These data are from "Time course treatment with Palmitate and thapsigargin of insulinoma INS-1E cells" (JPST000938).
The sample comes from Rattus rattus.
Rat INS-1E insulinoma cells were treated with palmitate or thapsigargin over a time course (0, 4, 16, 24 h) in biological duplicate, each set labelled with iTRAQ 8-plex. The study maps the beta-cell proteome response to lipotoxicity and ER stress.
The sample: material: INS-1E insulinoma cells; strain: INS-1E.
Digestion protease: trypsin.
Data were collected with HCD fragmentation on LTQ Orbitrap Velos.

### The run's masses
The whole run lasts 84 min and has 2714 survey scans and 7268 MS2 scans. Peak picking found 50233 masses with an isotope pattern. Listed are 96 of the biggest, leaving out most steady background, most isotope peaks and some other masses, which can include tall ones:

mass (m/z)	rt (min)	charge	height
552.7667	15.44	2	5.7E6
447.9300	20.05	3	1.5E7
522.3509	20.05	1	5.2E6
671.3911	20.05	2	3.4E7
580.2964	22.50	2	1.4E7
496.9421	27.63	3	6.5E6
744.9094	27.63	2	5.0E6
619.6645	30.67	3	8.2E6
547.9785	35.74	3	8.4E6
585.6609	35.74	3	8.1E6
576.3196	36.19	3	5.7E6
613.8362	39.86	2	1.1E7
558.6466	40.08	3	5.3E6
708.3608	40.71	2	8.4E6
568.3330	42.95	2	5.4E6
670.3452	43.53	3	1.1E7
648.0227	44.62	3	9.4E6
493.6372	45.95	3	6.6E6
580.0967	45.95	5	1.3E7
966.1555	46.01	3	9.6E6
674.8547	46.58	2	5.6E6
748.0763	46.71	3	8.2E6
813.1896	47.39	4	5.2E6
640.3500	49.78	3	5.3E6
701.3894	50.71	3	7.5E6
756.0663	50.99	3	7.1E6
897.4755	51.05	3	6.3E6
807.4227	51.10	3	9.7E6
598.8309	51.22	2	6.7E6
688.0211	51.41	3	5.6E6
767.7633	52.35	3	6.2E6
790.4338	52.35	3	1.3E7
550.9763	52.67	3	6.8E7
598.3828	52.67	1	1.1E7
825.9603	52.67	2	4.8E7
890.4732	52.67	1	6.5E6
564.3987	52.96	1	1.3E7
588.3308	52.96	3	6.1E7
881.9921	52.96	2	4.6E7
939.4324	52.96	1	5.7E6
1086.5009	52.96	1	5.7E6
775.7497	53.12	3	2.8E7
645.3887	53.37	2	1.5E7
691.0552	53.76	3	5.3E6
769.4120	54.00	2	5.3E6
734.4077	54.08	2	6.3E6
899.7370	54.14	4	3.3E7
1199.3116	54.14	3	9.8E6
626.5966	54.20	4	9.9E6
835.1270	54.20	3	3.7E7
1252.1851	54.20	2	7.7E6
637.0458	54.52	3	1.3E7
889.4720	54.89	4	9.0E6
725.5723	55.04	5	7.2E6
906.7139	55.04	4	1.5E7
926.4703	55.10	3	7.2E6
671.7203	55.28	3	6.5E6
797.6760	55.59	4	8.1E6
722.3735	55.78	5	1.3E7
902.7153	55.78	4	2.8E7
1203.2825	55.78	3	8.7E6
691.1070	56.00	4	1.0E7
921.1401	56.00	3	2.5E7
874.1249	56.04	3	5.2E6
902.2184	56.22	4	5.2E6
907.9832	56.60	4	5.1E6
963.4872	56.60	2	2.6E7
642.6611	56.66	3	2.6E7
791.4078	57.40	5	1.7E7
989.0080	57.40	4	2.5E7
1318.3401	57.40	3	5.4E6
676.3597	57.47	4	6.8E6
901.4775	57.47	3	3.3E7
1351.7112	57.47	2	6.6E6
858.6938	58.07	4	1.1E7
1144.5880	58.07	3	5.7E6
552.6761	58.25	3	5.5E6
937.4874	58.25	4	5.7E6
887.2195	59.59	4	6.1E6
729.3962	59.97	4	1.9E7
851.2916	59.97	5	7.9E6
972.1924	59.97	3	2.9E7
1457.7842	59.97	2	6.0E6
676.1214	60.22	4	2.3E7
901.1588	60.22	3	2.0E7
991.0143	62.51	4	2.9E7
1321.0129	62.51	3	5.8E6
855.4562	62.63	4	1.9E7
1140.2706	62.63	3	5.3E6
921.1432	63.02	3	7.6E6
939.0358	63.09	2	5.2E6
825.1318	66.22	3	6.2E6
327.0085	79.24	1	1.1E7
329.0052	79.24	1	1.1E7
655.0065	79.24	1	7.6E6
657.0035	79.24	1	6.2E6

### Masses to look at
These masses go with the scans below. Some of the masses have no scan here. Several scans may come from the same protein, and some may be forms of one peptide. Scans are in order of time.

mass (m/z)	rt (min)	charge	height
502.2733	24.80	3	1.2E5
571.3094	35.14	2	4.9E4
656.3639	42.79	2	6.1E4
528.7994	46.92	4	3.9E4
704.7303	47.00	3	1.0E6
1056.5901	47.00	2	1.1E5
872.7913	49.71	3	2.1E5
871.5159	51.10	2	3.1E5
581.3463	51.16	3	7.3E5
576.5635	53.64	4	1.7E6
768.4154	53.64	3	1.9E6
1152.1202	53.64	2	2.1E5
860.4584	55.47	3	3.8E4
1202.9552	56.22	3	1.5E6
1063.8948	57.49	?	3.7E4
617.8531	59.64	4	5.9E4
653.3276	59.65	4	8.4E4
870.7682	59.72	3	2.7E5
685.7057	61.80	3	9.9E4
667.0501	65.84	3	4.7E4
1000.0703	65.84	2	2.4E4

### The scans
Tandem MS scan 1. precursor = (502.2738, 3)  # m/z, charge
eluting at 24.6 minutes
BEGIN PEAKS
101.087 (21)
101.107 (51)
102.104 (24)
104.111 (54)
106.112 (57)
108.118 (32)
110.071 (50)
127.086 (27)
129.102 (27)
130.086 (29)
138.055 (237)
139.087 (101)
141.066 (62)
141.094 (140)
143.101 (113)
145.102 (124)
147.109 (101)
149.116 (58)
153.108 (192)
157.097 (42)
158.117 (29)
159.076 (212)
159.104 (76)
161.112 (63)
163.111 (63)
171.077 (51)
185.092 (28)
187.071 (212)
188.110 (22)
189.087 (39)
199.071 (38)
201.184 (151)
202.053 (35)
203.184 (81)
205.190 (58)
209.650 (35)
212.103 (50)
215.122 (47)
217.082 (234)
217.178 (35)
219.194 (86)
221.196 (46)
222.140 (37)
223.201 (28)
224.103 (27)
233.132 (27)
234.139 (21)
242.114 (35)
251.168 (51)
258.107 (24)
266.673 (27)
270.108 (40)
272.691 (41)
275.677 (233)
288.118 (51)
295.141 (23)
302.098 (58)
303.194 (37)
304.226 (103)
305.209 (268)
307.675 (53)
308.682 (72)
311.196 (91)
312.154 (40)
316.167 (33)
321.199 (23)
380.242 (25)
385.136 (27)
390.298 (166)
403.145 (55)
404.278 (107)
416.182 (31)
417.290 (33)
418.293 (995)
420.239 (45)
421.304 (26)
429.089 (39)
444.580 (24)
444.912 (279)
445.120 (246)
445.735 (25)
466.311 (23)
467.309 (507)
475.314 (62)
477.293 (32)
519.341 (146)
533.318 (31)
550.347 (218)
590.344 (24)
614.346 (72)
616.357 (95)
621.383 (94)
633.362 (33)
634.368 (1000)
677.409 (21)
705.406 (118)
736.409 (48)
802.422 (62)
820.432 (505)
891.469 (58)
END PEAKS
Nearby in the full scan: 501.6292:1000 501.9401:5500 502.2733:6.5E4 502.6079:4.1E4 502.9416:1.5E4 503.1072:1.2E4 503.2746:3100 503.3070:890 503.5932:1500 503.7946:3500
Interpreted peaks: none made
Assignment: no reliable match

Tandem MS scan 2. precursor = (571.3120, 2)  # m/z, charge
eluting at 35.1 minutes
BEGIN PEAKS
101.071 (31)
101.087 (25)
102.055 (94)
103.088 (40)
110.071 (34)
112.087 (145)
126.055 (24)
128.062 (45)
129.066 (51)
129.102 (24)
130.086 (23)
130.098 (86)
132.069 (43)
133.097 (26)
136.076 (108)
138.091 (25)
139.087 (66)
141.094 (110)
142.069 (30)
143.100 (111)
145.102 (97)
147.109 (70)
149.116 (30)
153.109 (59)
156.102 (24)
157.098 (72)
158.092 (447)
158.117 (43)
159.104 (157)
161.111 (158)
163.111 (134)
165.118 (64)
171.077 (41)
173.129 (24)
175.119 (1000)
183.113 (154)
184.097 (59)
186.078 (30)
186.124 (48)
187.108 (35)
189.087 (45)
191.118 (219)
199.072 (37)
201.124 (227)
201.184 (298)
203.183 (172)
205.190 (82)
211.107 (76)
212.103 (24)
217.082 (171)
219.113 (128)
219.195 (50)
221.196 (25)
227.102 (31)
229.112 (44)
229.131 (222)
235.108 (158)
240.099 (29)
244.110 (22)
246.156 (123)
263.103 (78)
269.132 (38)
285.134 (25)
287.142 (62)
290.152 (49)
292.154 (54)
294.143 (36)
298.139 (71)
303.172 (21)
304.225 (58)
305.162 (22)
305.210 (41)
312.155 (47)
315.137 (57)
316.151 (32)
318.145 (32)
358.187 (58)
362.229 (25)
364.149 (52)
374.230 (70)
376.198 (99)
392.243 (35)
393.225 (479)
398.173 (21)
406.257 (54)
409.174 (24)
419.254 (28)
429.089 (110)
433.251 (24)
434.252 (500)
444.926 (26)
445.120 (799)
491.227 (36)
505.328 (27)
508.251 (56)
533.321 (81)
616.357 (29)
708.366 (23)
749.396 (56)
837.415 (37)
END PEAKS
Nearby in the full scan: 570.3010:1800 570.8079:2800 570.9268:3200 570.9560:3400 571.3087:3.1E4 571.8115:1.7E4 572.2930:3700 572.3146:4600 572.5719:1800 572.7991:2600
Interpreted peaks: {"y1": 175.12, "b1": 434.25, "y3": 393.23, "y1-NH3": 158.09, "y2-NH3": 229.13, "Imm-R-NH3": 112.09, "y2": 246.16, "y3-NH3": 376.20, "Imm-E": 102.06, "b2": 533.32, "internal VTD-H2O": 298.14, "b4": 749.40, "y4": 508.25, "a1": 406.26, "internal TDF": 364.15, "intact tag": 305.21, "y4-NH3": 491.23, "internal VTD": 316.15, "b3-H2O": 616.36, "a2": 505.33, "y6": 708.37}
Assignment: [iTRAQ8plex]-EVTDFAR
How sure: strong, 95%
From: Large ribosomal subunit protein mL43 (Mrpl43, D3ZXF8, Rattus norvegicus)

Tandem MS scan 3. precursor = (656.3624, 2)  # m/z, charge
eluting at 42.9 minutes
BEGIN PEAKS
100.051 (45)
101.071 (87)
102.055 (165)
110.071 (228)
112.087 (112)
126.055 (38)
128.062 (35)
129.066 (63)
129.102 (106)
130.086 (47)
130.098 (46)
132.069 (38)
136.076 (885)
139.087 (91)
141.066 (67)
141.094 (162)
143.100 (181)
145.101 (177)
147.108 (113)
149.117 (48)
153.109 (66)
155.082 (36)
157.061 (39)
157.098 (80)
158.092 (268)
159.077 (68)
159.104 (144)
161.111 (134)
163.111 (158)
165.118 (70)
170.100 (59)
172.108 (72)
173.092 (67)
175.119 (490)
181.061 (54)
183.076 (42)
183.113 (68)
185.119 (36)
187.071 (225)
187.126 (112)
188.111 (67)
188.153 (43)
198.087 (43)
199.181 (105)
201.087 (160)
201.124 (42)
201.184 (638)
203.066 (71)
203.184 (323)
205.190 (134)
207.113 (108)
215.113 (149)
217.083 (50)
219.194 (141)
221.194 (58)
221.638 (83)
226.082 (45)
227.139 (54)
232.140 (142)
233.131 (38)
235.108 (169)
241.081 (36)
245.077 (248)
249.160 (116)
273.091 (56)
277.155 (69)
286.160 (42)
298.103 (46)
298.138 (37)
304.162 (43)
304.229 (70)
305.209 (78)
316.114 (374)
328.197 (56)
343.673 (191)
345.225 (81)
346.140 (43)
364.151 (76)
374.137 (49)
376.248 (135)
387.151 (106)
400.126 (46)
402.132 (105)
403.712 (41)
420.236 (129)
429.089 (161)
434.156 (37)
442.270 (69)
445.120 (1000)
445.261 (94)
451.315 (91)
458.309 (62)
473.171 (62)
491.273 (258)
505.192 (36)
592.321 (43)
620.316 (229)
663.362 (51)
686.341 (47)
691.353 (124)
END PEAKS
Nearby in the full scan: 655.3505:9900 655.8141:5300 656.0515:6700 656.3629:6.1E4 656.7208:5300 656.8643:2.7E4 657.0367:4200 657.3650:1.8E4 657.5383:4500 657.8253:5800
Interpreted peaks: {"Imm-Y": 136.08, "y1": 175.12, "internal DEA": 316.11, "y1-NH3": 158.09, "b2": 491.27, "b3": 620.32, "Imm-E": 102.06, "y2-NH3": 215.11, "y2": 232.14, "b1": 376.25, "b4": 691.35, "Imm-R-NH3": 112.09, "y3": 345.23, "intact tag": 305.21, "internal EAY": 364.15, "y4": 458.31, "y3-NH3": 328.20, "a4": 663.36, "internal DEA-H2O": 298.10, "internal EAY-H2O": 346.14, "a3": 592.32}
Assignment: [iTRAQ8plex]-ADEAYLIGR
How sure: very strong, 99%
From: Pyruvate carboxylase, mitochondrial (Pc, P52873, Rattus norvegicus)

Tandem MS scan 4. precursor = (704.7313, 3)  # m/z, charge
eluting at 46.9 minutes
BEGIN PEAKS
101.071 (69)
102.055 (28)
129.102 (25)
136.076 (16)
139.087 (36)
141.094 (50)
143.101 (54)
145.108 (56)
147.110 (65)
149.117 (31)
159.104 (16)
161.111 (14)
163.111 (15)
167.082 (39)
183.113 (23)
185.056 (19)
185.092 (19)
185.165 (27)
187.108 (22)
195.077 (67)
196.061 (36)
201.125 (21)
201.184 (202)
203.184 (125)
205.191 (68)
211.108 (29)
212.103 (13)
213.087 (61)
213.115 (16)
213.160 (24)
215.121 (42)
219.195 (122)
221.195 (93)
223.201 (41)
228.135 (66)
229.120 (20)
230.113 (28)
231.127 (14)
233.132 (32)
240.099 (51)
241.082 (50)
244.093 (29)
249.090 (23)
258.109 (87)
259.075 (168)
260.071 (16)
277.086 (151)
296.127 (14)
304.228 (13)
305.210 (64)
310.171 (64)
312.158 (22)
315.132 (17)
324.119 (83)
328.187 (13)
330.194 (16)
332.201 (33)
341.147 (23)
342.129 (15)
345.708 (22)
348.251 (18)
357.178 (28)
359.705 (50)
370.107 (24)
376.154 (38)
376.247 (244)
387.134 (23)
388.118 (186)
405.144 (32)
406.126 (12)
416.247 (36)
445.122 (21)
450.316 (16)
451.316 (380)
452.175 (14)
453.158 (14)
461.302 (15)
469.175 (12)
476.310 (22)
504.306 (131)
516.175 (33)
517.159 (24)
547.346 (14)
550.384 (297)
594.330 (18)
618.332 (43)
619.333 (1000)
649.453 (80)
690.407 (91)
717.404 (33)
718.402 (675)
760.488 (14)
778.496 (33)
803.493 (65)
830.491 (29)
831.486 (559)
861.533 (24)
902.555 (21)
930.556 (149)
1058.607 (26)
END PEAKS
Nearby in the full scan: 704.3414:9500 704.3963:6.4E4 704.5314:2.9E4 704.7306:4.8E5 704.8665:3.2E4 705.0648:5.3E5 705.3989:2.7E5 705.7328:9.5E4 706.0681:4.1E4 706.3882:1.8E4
Interpreted peaks: {"b3": 619.33, "b4": 718.40, "b5": 831.49, "y1": 451.32, "y2": 550.38, "b1": 376.25, "internal EM[Oxidation]E-H2O": 388.12, "internal EM[Oxidation]-H2O": 259.08, "internal EM[Oxidation]": 277.09, "b6": 930.56, "b2": 504.31, "a4": 690.41, "internal QE": 258.11, "y3": 649.45, "Imm-Q": 101.07, "internal VQ": 228.14, "a5": 803.49, "intact tag": 305.21, "internal QE-H2O": 240.10, "internal M[Oxidation]EV": 376.15, "y4": 778.50, "internal QEM[Oxidation]": 405.14, "internal QD": 244.09, "internal EV-H2O": 211.11, "internal VQE": 357.18, "Imm-E": 102.06, "internal QE-CO": 230.11, "internal VL-CO": 185.17, "b7": 1058.61, "internal VL": 213.16, "y5-CH4SO": 861.53, "internal EM[Oxidation]-CO": 249.09, "internal QEM[Oxidation]-H2O": 387.13, "a2": 476.31, "a6": 902.56, "internal EV-CO": 201.13, "internal EV": 229.12, "a1": 348.25, "y4-H2O": 760.49, "internal DVL": 328.19, "internal EM[Oxidation]E": 406.13}
Assignment: [iTRAQ8plex]-AQDVLVQEM[Oxidation]EVVK[iTRAQ8plex]
How sure: very strong, 99%
From: Cell division cycle 5-like protein (Cdc5l, O08837, Rattus norvegicus)

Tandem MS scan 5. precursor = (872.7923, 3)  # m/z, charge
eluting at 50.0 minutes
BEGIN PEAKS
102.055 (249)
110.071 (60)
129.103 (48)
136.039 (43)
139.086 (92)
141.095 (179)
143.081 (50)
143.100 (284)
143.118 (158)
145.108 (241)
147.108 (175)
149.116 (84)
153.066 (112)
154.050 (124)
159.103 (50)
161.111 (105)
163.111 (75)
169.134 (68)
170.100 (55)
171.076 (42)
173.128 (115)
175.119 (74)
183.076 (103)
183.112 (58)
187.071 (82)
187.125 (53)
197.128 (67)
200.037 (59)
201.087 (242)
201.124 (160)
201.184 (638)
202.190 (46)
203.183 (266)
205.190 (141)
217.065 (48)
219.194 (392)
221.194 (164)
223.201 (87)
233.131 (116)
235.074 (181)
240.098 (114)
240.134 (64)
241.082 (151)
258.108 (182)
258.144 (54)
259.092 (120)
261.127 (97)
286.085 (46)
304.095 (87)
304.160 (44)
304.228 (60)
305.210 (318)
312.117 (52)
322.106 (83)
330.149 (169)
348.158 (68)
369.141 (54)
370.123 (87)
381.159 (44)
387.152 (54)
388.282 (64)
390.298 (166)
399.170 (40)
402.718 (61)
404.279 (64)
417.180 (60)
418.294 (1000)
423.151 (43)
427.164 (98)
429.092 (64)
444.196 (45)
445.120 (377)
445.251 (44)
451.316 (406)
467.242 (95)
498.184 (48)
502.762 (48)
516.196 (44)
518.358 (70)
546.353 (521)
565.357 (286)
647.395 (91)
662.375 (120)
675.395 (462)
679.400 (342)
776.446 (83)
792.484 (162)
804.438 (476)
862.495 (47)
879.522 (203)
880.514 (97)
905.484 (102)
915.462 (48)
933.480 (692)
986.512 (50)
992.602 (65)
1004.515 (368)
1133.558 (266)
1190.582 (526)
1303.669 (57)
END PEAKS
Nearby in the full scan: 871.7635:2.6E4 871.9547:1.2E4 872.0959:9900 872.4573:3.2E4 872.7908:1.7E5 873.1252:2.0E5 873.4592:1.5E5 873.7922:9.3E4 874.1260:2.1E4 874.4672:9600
Interpreted peaks: {"b1": 418.29, "b5": 933.48, "b8": 1190.58, "b2": 546.35, "b4": 804.44, "b3": 675.40, "y1": 451.32, "b6": 1004.52, "y3": 679.40, "intact tag": 305.21, "y2": 565.36, "b7": 1133.56, "Imm-E": 102.06, "internal EA": 201.09, "y5": 879.52, "internal QE": 258.11, "internal SM[Oxidation]": 235.07, "internal SM[Oxidation]L-H2O": 330.15, "a1": 390.30, "y4": 792.48, "internal IS": 201.12, "internal EE-H2O": 241.08, "internal EE": 259.09, "y3-NH3": 662.38, "internal M[Oxidation]L-CO": 233.13, "internal IS-CO": 173.13, "internal QE-H2O": 240.10, "internal EA-H2O": 183.08, "a5": 905.48, "y5 iso1": 880.51, "internal M[Oxidation]L": 261.13, "a3": 647.40, "internal SSM[Oxidation]-H2O": 304.10, "a4": 776.45, "internal SSM[Oxidation]": 322.11, "internal EG": 187.07, "a2": 518.36, "internal SM[Oxidation]L": 348.16, "y6": 992.60, "internal GIS-H2O": 240.13, "internal IS-H2O": 183.11, "b9": 1303.67, "internal QEE-H2O": 369.14, "internal QEE": 387.15, "internal GIS": 258.14, "b6-H2O": 986.51, "b5-H2O": 915.46, "internal SM[Oxidation]-H2O": 217.07, "y5-NH3": 862.50, "internal QEEE": 516.20}
Assignment: [iTRAQ8plex]-IQEEEAEGISSM[Oxidation]LSLNNK[iTRAQ8plex]
How sure: very strong, 99%
From: Inositol 1,4,5-trisphosphate-gated calcium channel ITPR3 (Itpr3, Q63269, Rattus norvegicus)

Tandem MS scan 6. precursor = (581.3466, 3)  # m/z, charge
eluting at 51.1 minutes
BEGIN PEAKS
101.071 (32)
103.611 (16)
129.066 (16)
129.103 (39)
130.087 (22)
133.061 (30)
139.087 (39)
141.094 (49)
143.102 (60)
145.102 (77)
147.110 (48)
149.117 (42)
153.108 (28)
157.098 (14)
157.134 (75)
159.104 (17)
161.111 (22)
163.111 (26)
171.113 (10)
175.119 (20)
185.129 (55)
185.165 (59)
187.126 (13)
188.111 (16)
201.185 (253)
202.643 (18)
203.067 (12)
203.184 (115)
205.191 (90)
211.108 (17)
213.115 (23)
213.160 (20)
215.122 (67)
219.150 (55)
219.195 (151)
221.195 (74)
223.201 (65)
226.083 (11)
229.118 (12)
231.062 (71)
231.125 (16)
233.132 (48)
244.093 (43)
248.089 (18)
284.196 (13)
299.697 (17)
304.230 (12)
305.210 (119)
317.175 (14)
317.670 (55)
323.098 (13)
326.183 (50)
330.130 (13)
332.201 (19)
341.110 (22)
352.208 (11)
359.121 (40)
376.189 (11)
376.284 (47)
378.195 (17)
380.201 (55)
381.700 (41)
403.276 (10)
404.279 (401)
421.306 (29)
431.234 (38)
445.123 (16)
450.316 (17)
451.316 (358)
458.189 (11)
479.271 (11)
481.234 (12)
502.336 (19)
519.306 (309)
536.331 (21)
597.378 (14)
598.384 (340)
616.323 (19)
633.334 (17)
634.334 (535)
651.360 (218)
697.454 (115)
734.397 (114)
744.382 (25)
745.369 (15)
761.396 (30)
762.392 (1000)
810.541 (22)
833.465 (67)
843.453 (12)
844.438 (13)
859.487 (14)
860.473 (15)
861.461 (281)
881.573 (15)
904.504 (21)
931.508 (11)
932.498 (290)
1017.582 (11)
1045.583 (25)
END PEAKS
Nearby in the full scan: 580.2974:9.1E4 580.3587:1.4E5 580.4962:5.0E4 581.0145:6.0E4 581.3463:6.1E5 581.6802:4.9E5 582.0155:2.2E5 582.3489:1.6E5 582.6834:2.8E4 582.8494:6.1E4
Interpreted peaks: {"b4": 762.39, "b3": 634.33, "b1": 404.28, "y1": 451.32, "y2": 598.38, "b2": 519.31, "b6": 932.50, "b5": 861.46, "intact tag": 305.21, "y3": 697.45, "a4": 734.40, "internal AI-CO": 157.13, "internal DD": 231.06, "a5": 833.47, "internal IV-CO": 185.17, "internal AI": 185.13, "a1": 376.28, "internal DQ": 244.09, "internal DDQ": 359.12, "Imm-Q": 101.07, "b4-H2O": 744.38, "b7": 1045.58, "y4": 810.54, "a6": 904.50, "internal IV": 213.16, "b3-H2O": 616.32, "y2 2+": 299.70, "b4-NH3": 745.37, "y5": 881.57, "b5-NH3": 844.44, "internal VAI": 284.20, "b5-H2O": 843.45, "internal DD-CO": 203.07, "a7": 1017.58, "internal DDQV": 458.19, "internal VA": 171.11}
Assignment: [iTRAQ8plex]-VDDQVAIVFK[iTRAQ8plex]
How sure: very strong, 99%
From: Serine/threonine-protein phosphatase 2A activator (Ptpa, A0ABK0L0P6, Rattus norvegicus)

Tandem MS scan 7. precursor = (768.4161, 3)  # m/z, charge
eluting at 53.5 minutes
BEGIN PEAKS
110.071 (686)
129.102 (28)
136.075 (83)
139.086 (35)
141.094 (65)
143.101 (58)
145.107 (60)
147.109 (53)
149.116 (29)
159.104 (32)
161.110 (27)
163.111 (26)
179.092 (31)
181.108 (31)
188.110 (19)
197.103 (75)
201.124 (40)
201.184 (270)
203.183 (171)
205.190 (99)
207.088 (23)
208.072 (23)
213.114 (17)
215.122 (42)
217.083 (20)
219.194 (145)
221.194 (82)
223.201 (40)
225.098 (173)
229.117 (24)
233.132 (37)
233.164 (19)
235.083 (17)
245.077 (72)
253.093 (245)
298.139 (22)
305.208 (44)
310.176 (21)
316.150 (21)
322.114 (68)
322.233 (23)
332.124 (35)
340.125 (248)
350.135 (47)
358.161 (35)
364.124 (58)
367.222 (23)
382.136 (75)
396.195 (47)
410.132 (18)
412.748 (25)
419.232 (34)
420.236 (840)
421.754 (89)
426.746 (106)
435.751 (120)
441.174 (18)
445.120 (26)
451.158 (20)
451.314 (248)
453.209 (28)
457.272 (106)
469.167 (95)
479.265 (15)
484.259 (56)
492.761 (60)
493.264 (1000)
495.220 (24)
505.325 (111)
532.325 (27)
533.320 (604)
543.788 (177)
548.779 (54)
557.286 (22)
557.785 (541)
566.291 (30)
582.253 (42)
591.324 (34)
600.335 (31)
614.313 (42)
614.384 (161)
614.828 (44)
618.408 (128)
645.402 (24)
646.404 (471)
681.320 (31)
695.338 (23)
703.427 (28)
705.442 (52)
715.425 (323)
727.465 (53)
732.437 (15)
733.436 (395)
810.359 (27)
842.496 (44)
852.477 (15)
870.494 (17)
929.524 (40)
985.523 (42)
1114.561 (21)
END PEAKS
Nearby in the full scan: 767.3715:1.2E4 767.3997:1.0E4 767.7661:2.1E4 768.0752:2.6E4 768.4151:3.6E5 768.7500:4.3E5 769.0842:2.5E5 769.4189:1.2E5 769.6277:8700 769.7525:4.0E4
Interpreted peaks: {"b6 2+": 493.26, "b1": 420.24, "Imm-H": 110.07, "b2": 533.32, "b7 2+": 557.79, "b3": 646.40, "b4": 733.44, "b4-H2O": 715.43, "internal SHD": 340.13, "y1": 451.31, "internal HD": 253.09, "internal SH": 225.10, "y2": 614.38, "a3": 618.41, "b5 2+": 435.75, "a2": 505.33, "b5-H2O 2+": 426.75, "internal SHDE": 469.17, "y4 2+": 421.75, "Imm-Y": 136.08, "internal HDE": 382.14, "internal SH-CO": 197.10, "internal DE": 245.08, "internal SHD-H2O": 322.11, "internal HDE-H2O": 364.12, "b6-H2O 2+": 484.26, "b7-H2O 2+": 548.78, "y3": 727.47, "a4": 705.44, "internal FSD": 350.14, "intact tag": 305.21, "y4": 842.50, "b6": 985.52, "internal IS": 201.12, "y5": 929.52, "internal DEL": 358.16, "internal FSD-H2O": 332.12, "internal ISHD": 453.21, "y4-H2O 2+": 412.75, "internal DI": 229.12, "internal HDEL": 495.22, "internal SH-H2O": 207.09, "internal SDI-H2O": 298.14, "internal SDI": 316.15, "b7": 1114.56, "internal DE-CO": 217.08, "b5": 870.49, "b5-H2O": 852.48}
Assignment: [iTRAQ8plex]-DLISHDELFSDIYK[iTRAQ8plex]
How sure: very strong, 99%
From: Translationally-controlled tumor protein (Tpt1, P63029, Rattus norvegicus)

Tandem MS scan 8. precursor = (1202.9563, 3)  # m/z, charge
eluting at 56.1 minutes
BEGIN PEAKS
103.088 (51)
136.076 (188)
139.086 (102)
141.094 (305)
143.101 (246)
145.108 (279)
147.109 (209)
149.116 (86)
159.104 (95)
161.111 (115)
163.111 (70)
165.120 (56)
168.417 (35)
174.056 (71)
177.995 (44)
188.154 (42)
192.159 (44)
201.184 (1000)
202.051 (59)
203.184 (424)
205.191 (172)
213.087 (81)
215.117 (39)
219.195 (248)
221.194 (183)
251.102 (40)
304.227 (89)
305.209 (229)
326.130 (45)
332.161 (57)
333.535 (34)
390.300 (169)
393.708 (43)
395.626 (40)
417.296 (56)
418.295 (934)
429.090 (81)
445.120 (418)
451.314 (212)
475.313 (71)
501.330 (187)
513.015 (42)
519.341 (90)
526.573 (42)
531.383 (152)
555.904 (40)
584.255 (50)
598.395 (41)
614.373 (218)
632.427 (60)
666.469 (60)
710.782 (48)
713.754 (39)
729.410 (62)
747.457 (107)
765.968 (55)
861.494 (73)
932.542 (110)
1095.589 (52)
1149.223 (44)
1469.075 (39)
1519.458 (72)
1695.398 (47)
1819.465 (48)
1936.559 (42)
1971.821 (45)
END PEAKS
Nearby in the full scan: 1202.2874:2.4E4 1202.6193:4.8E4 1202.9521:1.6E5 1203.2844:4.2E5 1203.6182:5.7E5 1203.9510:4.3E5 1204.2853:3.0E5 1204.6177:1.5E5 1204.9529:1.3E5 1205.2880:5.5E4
Interpreted peaks: none made
Assignment: none found

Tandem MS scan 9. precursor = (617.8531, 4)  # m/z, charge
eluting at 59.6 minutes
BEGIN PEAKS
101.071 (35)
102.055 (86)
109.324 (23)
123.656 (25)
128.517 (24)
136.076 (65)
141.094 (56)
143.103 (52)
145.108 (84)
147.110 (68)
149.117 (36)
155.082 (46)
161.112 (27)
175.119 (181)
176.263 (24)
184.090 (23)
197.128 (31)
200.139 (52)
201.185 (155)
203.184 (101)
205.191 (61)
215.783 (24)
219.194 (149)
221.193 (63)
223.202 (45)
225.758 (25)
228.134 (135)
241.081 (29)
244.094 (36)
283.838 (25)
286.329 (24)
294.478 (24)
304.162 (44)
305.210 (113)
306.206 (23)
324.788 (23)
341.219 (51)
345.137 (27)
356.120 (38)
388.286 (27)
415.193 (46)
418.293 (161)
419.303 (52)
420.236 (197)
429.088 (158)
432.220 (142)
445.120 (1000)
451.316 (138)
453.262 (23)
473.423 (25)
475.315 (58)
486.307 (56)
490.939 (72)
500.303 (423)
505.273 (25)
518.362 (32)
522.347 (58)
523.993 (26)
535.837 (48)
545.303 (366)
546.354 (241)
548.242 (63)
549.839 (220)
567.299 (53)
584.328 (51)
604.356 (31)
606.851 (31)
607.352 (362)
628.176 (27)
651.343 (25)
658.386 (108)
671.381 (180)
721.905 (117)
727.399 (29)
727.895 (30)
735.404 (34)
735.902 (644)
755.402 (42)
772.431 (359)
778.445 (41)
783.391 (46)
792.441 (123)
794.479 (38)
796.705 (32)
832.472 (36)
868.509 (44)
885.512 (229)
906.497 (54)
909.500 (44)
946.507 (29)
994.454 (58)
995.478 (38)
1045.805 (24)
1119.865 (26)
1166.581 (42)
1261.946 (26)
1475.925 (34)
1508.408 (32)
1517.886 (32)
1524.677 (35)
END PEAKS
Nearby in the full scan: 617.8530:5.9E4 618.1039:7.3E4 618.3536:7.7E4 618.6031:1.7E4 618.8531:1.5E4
Interpreted peaks: {"b7 2+": 735.90, "b3 2+": 500.30, "y4": 545.30, "b5 2+": 607.35, "y6": 772.43, "y7": 885.51, "b4 2+": 549.84, "b1": 420.24, "y1": 175.12, "b6 2+": 671.38, "y3": 432.22, "internal IN": 228.13, "b8 2+": 792.44, "intact tag": 305.21, "y5": 658.39, "Imm-E": 102.06, "b2": 567.30, "internal IN-CO": 200.14, "internal IIN": 341.22, "y3-NH3": 415.19, "y2": 304.16, "y6-NH3": 755.40, "internal FK[iTRAQ8plex]VD": 794.48, "internal DQ": 244.09, "Imm-Q": 101.07, "y12 2+": 735.40, "b7-NH3 2+ iso1": 727.90, "b7-NH3 2+": 727.40}
Assignment: [iTRAQ8plex]-DFK[iTRAQ8plex]VDQEIINIIQER
How sure: very strong, 99%
From: NADH dehydrogenase [ubiquinone] 1 beta subcomplex subunit 10 (Ndufb10, A6HCX0, Rattus norvegicus)

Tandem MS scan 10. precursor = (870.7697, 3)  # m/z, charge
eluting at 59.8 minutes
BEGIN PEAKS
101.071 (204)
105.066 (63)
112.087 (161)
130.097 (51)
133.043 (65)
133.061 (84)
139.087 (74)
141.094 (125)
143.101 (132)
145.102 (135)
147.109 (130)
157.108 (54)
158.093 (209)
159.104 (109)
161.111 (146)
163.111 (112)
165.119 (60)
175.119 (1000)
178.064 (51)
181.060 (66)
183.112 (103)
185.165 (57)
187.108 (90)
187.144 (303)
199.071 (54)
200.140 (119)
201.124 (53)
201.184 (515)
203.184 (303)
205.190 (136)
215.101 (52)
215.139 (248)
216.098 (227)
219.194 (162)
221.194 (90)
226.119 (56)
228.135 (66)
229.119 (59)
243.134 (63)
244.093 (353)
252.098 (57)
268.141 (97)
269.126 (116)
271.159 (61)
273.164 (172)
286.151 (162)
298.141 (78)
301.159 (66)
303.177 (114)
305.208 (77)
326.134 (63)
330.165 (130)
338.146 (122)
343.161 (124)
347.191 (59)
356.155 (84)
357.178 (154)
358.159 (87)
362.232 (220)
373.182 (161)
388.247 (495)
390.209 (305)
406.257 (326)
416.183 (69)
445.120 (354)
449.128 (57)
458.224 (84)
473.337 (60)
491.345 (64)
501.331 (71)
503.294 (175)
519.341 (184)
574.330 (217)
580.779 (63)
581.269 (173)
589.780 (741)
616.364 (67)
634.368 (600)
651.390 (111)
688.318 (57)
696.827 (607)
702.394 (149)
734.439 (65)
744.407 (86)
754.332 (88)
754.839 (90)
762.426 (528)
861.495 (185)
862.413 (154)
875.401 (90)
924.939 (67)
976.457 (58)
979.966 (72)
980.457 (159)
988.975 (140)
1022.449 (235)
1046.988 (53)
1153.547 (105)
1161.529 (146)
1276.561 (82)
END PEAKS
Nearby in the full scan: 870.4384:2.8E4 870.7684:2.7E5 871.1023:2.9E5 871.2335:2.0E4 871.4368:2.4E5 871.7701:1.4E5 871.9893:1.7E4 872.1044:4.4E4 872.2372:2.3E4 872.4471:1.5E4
Interpreted peaks: {"y1": 175.12, "y9 2+": 589.78, "y11 2+": 696.83, "b3": 634.37, "b4": 762.43, "internal DQ": 244.09, "b1": 406.26, "y3": 390.21, "internal LE-CO": 215.14, "y8": 1022.45, "internal SQ": 216.10, "y5": 574.33, "y1-NH3": 158.09, "Imm-Q": 101.07, "b5": 861.50, "b2": 519.34, "y4": 503.29, "y9-NH3 2+": 581.27, "y2-NH3": 286.15, "y3-NH3": 373.18, "Imm-R-NH3": 112.09, "y16-NH3 2+": 980.46, "y7": 862.41, "internal LDQ": 357.18, "y6": 702.39, "y9-NH3": 1161.53, "y16 2+": 988.98, "internal DQV": 343.16, "internal QV-CO": 200.14, "y2": 303.18, "internal LS-H2O": 183.11, "internal DV-CO": 187.11, "y12 2+ iso1": 754.84, "y14 2+": 875.40, "y12 2+": 754.33, "internal LED": 358.16, "y10-NH3": 1276.56, "intact tag": 305.21, "y16-H2O 2+": 979.97, "b2-H2O": 501.33, "y15 2+": 924.94, "b3-H2O": 616.36, "internal QV": 228.14, "a4": 734.44, "Imm-C(cam)": 133.04, "a2": 491.35, "internal LE": 243.13, "y9-H2O 2+": 580.78, "internal LD": 229.12, "internal C[Carbamidomethyl]C[Carbamidomethyl]Q": 449.13, "y11-NH3 2+": 688.32, "y1-H2O": 157.11, "internal LS": 201.12, "internal DV": 215.10}
Assignment: [iTRAQ8plex]-TLDQVLEDVDRC[Carbamidomethyl]C[Carbamidomethyl]QALSQR
How sure: very strong, 99%
From: Metaxin-2 (Mtx2, F7FAZ7, Rattus norvegicus)

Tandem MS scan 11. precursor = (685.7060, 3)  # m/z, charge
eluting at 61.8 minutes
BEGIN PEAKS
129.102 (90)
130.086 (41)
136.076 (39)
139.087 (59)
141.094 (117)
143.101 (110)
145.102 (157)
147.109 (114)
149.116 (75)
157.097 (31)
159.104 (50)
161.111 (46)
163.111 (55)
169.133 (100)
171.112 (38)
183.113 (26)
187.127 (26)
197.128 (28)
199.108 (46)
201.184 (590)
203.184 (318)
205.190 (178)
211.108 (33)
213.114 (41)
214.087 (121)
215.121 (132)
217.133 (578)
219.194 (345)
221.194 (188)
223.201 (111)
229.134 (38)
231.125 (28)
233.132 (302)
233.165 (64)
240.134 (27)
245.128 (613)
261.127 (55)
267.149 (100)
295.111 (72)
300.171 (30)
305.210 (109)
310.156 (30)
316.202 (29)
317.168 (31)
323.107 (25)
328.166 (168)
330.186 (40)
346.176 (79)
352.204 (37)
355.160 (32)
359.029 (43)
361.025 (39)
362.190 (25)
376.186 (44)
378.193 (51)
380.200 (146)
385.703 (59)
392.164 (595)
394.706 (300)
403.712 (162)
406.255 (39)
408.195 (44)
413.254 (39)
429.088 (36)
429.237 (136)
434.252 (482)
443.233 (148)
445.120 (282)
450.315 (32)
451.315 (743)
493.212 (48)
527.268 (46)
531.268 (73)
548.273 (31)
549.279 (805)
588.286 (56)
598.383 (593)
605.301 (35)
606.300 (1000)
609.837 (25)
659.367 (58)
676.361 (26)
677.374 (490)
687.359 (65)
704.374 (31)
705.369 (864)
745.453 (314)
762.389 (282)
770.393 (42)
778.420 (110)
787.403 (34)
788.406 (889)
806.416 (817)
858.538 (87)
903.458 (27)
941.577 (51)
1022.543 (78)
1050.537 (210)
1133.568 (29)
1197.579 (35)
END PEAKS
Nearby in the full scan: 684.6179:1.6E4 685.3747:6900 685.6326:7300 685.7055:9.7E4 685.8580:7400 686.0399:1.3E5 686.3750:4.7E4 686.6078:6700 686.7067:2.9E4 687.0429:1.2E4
Interpreted peaks: {"b3": 606.30, "b5-H2O": 788.41, "b4": 705.37, "b5": 806.42, "b2": 549.28, "y1": 451.32, "internal PF": 245.13, "internal PFM[Oxidation]": 392.16, "y2": 598.38, "internal PF-CO": 217.13, "a4": 677.37, "b1": 434.25, "y3": 745.45, "internal M[Oxidation]I-CO": 233.13, "b7": 1050.54, "internal TPF-H2O": 328.17, "a5": 778.42, "intact tag": 305.21, "internal GV-CO": 129.10, "y4": 858.54, "internal TPF": 346.18, "a7": 1022.54, "b2-H2O": 531.27, "internal FM[Oxidation]": 295.11, "b4-H2O": 687.36, "b3-H2O": 588.29, "internal M[Oxidation]I": 261.13, "y5-CH4SO": 941.58, "internal TPFM[Oxidation]": 493.21, "internal TP": 199.11, "internal FM[Oxidation]I": 408.20, "a1": 406.26, "internal TP-CO": 171.11, "b8": 1197.58, "internal GV": 157.10, "b8-CH4SO": 1133.57}
Assignment: [iTRAQ8plex]-EDGVTPFM[Oxidation]IFFK[iTRAQ8plex]
How sure: very strong, 99%
From: Translationally-controlled tumor protein (Tpt1, P63029, Rattus norvegicus)

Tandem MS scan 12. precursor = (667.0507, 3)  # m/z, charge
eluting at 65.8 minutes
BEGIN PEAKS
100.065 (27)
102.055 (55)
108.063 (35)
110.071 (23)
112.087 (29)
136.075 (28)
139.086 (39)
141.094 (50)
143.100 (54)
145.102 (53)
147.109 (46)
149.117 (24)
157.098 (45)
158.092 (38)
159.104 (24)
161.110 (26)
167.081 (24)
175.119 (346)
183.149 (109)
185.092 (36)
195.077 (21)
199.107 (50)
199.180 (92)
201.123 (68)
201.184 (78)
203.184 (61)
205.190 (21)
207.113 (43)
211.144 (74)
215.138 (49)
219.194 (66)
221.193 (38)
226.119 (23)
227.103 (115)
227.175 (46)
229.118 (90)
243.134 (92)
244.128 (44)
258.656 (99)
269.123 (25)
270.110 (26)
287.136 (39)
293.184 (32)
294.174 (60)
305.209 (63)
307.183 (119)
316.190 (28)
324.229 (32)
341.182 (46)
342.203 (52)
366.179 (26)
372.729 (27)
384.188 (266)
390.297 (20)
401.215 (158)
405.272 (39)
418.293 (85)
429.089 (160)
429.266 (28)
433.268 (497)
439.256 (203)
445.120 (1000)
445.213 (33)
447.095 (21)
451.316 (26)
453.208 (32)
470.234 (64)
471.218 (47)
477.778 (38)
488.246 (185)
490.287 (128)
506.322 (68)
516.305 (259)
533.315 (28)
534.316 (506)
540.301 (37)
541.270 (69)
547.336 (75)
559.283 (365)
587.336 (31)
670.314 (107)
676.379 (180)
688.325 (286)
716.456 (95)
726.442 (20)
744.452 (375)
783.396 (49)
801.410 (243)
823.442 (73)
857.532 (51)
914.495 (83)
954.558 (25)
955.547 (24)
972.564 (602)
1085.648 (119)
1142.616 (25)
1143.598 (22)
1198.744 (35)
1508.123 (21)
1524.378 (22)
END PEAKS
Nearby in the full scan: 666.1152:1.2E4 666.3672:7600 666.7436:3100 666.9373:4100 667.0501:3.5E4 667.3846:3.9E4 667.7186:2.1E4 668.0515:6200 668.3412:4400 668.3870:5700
Interpreted peaks: {"b6": 972.56, "b2": 534.32, "b1": 433.27, "b4": 744.45, "y5": 559.28, "y1": 175.12, "y6": 688.33, "y3-NH3": 384.19, "b2-H2O": 516.31, "y7": 801.41, "internal PLID": 439.26, "y4": 488.25, "y12-NH3 2+": 676.38, "y3": 401.22, "b7": 1085.65, "internal PE": 227.10, "internal PL-CO": 183.15, "y6-H2O": 670.31, "a4": 716.46, "internal LE": 243.13, "internal LI-CO": 199.18, "internal ID": 229.12, "y8": 914.50, "internal PL": 211.14, "y5-H2O": 541.27, "a2": 506.32, "internal ID-CO": 201.12, "y4-H2O": 470.23, "intact tag": 305.21, "Imm-E": 102.06, "internal LID": 342.20, "b5": 857.53, "internal TP": 199.11, "y7-H2O": 783.40, "internal LE-CO": 215.14, "y4-NH3": 471.22, "internal LI": 227.18, "internal SP-CO": 157.10, "y2-NH3": 287.14, "a1": 405.27, "y1-NH3": 158.09, "internal SP": 185.09, "b8": 1198.74, "internal PLI": 324.23, "Imm-R-NH3": 112.09, "b6-H2O": 954.56, "y10": 1142.62, "b6-NH3": 955.55, "internal SP-H2O": 167.08, "b4-H2O": 726.44}
Assignment: [iTRAQ8plex]-QTPLIDLLLEASPER
How sure: very strong, 99%
From: WD repeat and FYVE domain-containing protein 3 (Wdfy3, A0A8I6A7K7, Rattus norvegicus)

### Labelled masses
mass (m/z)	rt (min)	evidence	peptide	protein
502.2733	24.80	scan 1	unassigned	-
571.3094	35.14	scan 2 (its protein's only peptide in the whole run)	[iTRAQ8plex]-EVTDFAR	Mrpl43 (rests on one peptide)
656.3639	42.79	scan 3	[iTRAQ8plex]-ADEAYLIGR	Pc
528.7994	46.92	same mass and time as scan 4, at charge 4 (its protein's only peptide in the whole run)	[iTRAQ8plex]-AQDVLVQEM[Oxidation]EVVK[iTRAQ8plex]	Cdc5l (rests on one peptide)
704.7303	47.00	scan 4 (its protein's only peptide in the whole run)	[iTRAQ8plex]-AQDVLVQEM[Oxidation]EVVK[iTRAQ8plex]	Cdc5l (rests on one peptide)
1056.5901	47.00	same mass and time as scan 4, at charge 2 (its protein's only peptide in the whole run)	[iTRAQ8plex]-AQDVLVQEM[Oxidation]EVVK[iTRAQ8plex]	Cdc5l (rests on one peptide)
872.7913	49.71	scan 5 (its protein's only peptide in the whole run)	[iTRAQ8plex]-IQEEEAEGISSM[Oxidation]LSLNNK[iTRAQ8plex]	Itpr3 (rests on one peptide)
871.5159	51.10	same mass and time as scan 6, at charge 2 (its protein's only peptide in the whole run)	[iTRAQ8plex]-VDDQVAIVFK[iTRAQ8plex]	Ptpa (rests on one peptide)
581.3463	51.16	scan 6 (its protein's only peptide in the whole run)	[iTRAQ8plex]-VDDQVAIVFK[iTRAQ8plex]	Ptpa (rests on one peptide)
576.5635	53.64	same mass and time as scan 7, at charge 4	[iTRAQ8plex]-DLISHDELFSDIYK[iTRAQ8plex]	Tpt1
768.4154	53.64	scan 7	[iTRAQ8plex]-DLISHDELFSDIYK[iTRAQ8plex]	Tpt1
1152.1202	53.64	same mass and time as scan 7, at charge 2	[iTRAQ8plex]-DLISHDELFSDIYK[iTRAQ8plex]	Tpt1
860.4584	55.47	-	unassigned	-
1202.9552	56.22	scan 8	unassigned	-
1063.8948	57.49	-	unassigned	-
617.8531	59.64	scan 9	[iTRAQ8plex]-DFK[iTRAQ8plex]VDQEIINIIQER	Ndufb10
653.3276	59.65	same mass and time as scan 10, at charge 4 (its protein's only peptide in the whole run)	[iTRAQ8plex]-TLDQVLEDVDRC[Carbamidomethyl]C[Carbamidomethyl]QALSQR	Mtx2 (rests on one peptide)
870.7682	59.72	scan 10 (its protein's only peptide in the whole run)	[iTRAQ8plex]-TLDQVLEDVDRC[Carbamidomethyl]C[Carbamidomethyl]QALSQR	Mtx2 (rests on one peptide)
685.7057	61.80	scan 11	[iTRAQ8plex]-EDGVTPFM[Oxidation]IFFK[iTRAQ8plex]	Tpt1
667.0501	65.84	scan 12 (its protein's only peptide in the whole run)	[iTRAQ8plex]-QTPLIDLLLEASPER	Wdfy3 (rests on one peptide)
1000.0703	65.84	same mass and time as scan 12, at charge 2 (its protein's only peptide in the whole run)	[iTRAQ8plex]-QTPLIDLLLEASPER	Wdfy3 (rests on one peptide)

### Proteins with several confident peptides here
- Scans 7 and 11: 2 peptides of Translationally-controlled tumor protein (Tpt1, P63029, Rattus norvegicus). These scans cover residues 6-19 and 153-164 of its 172 residues.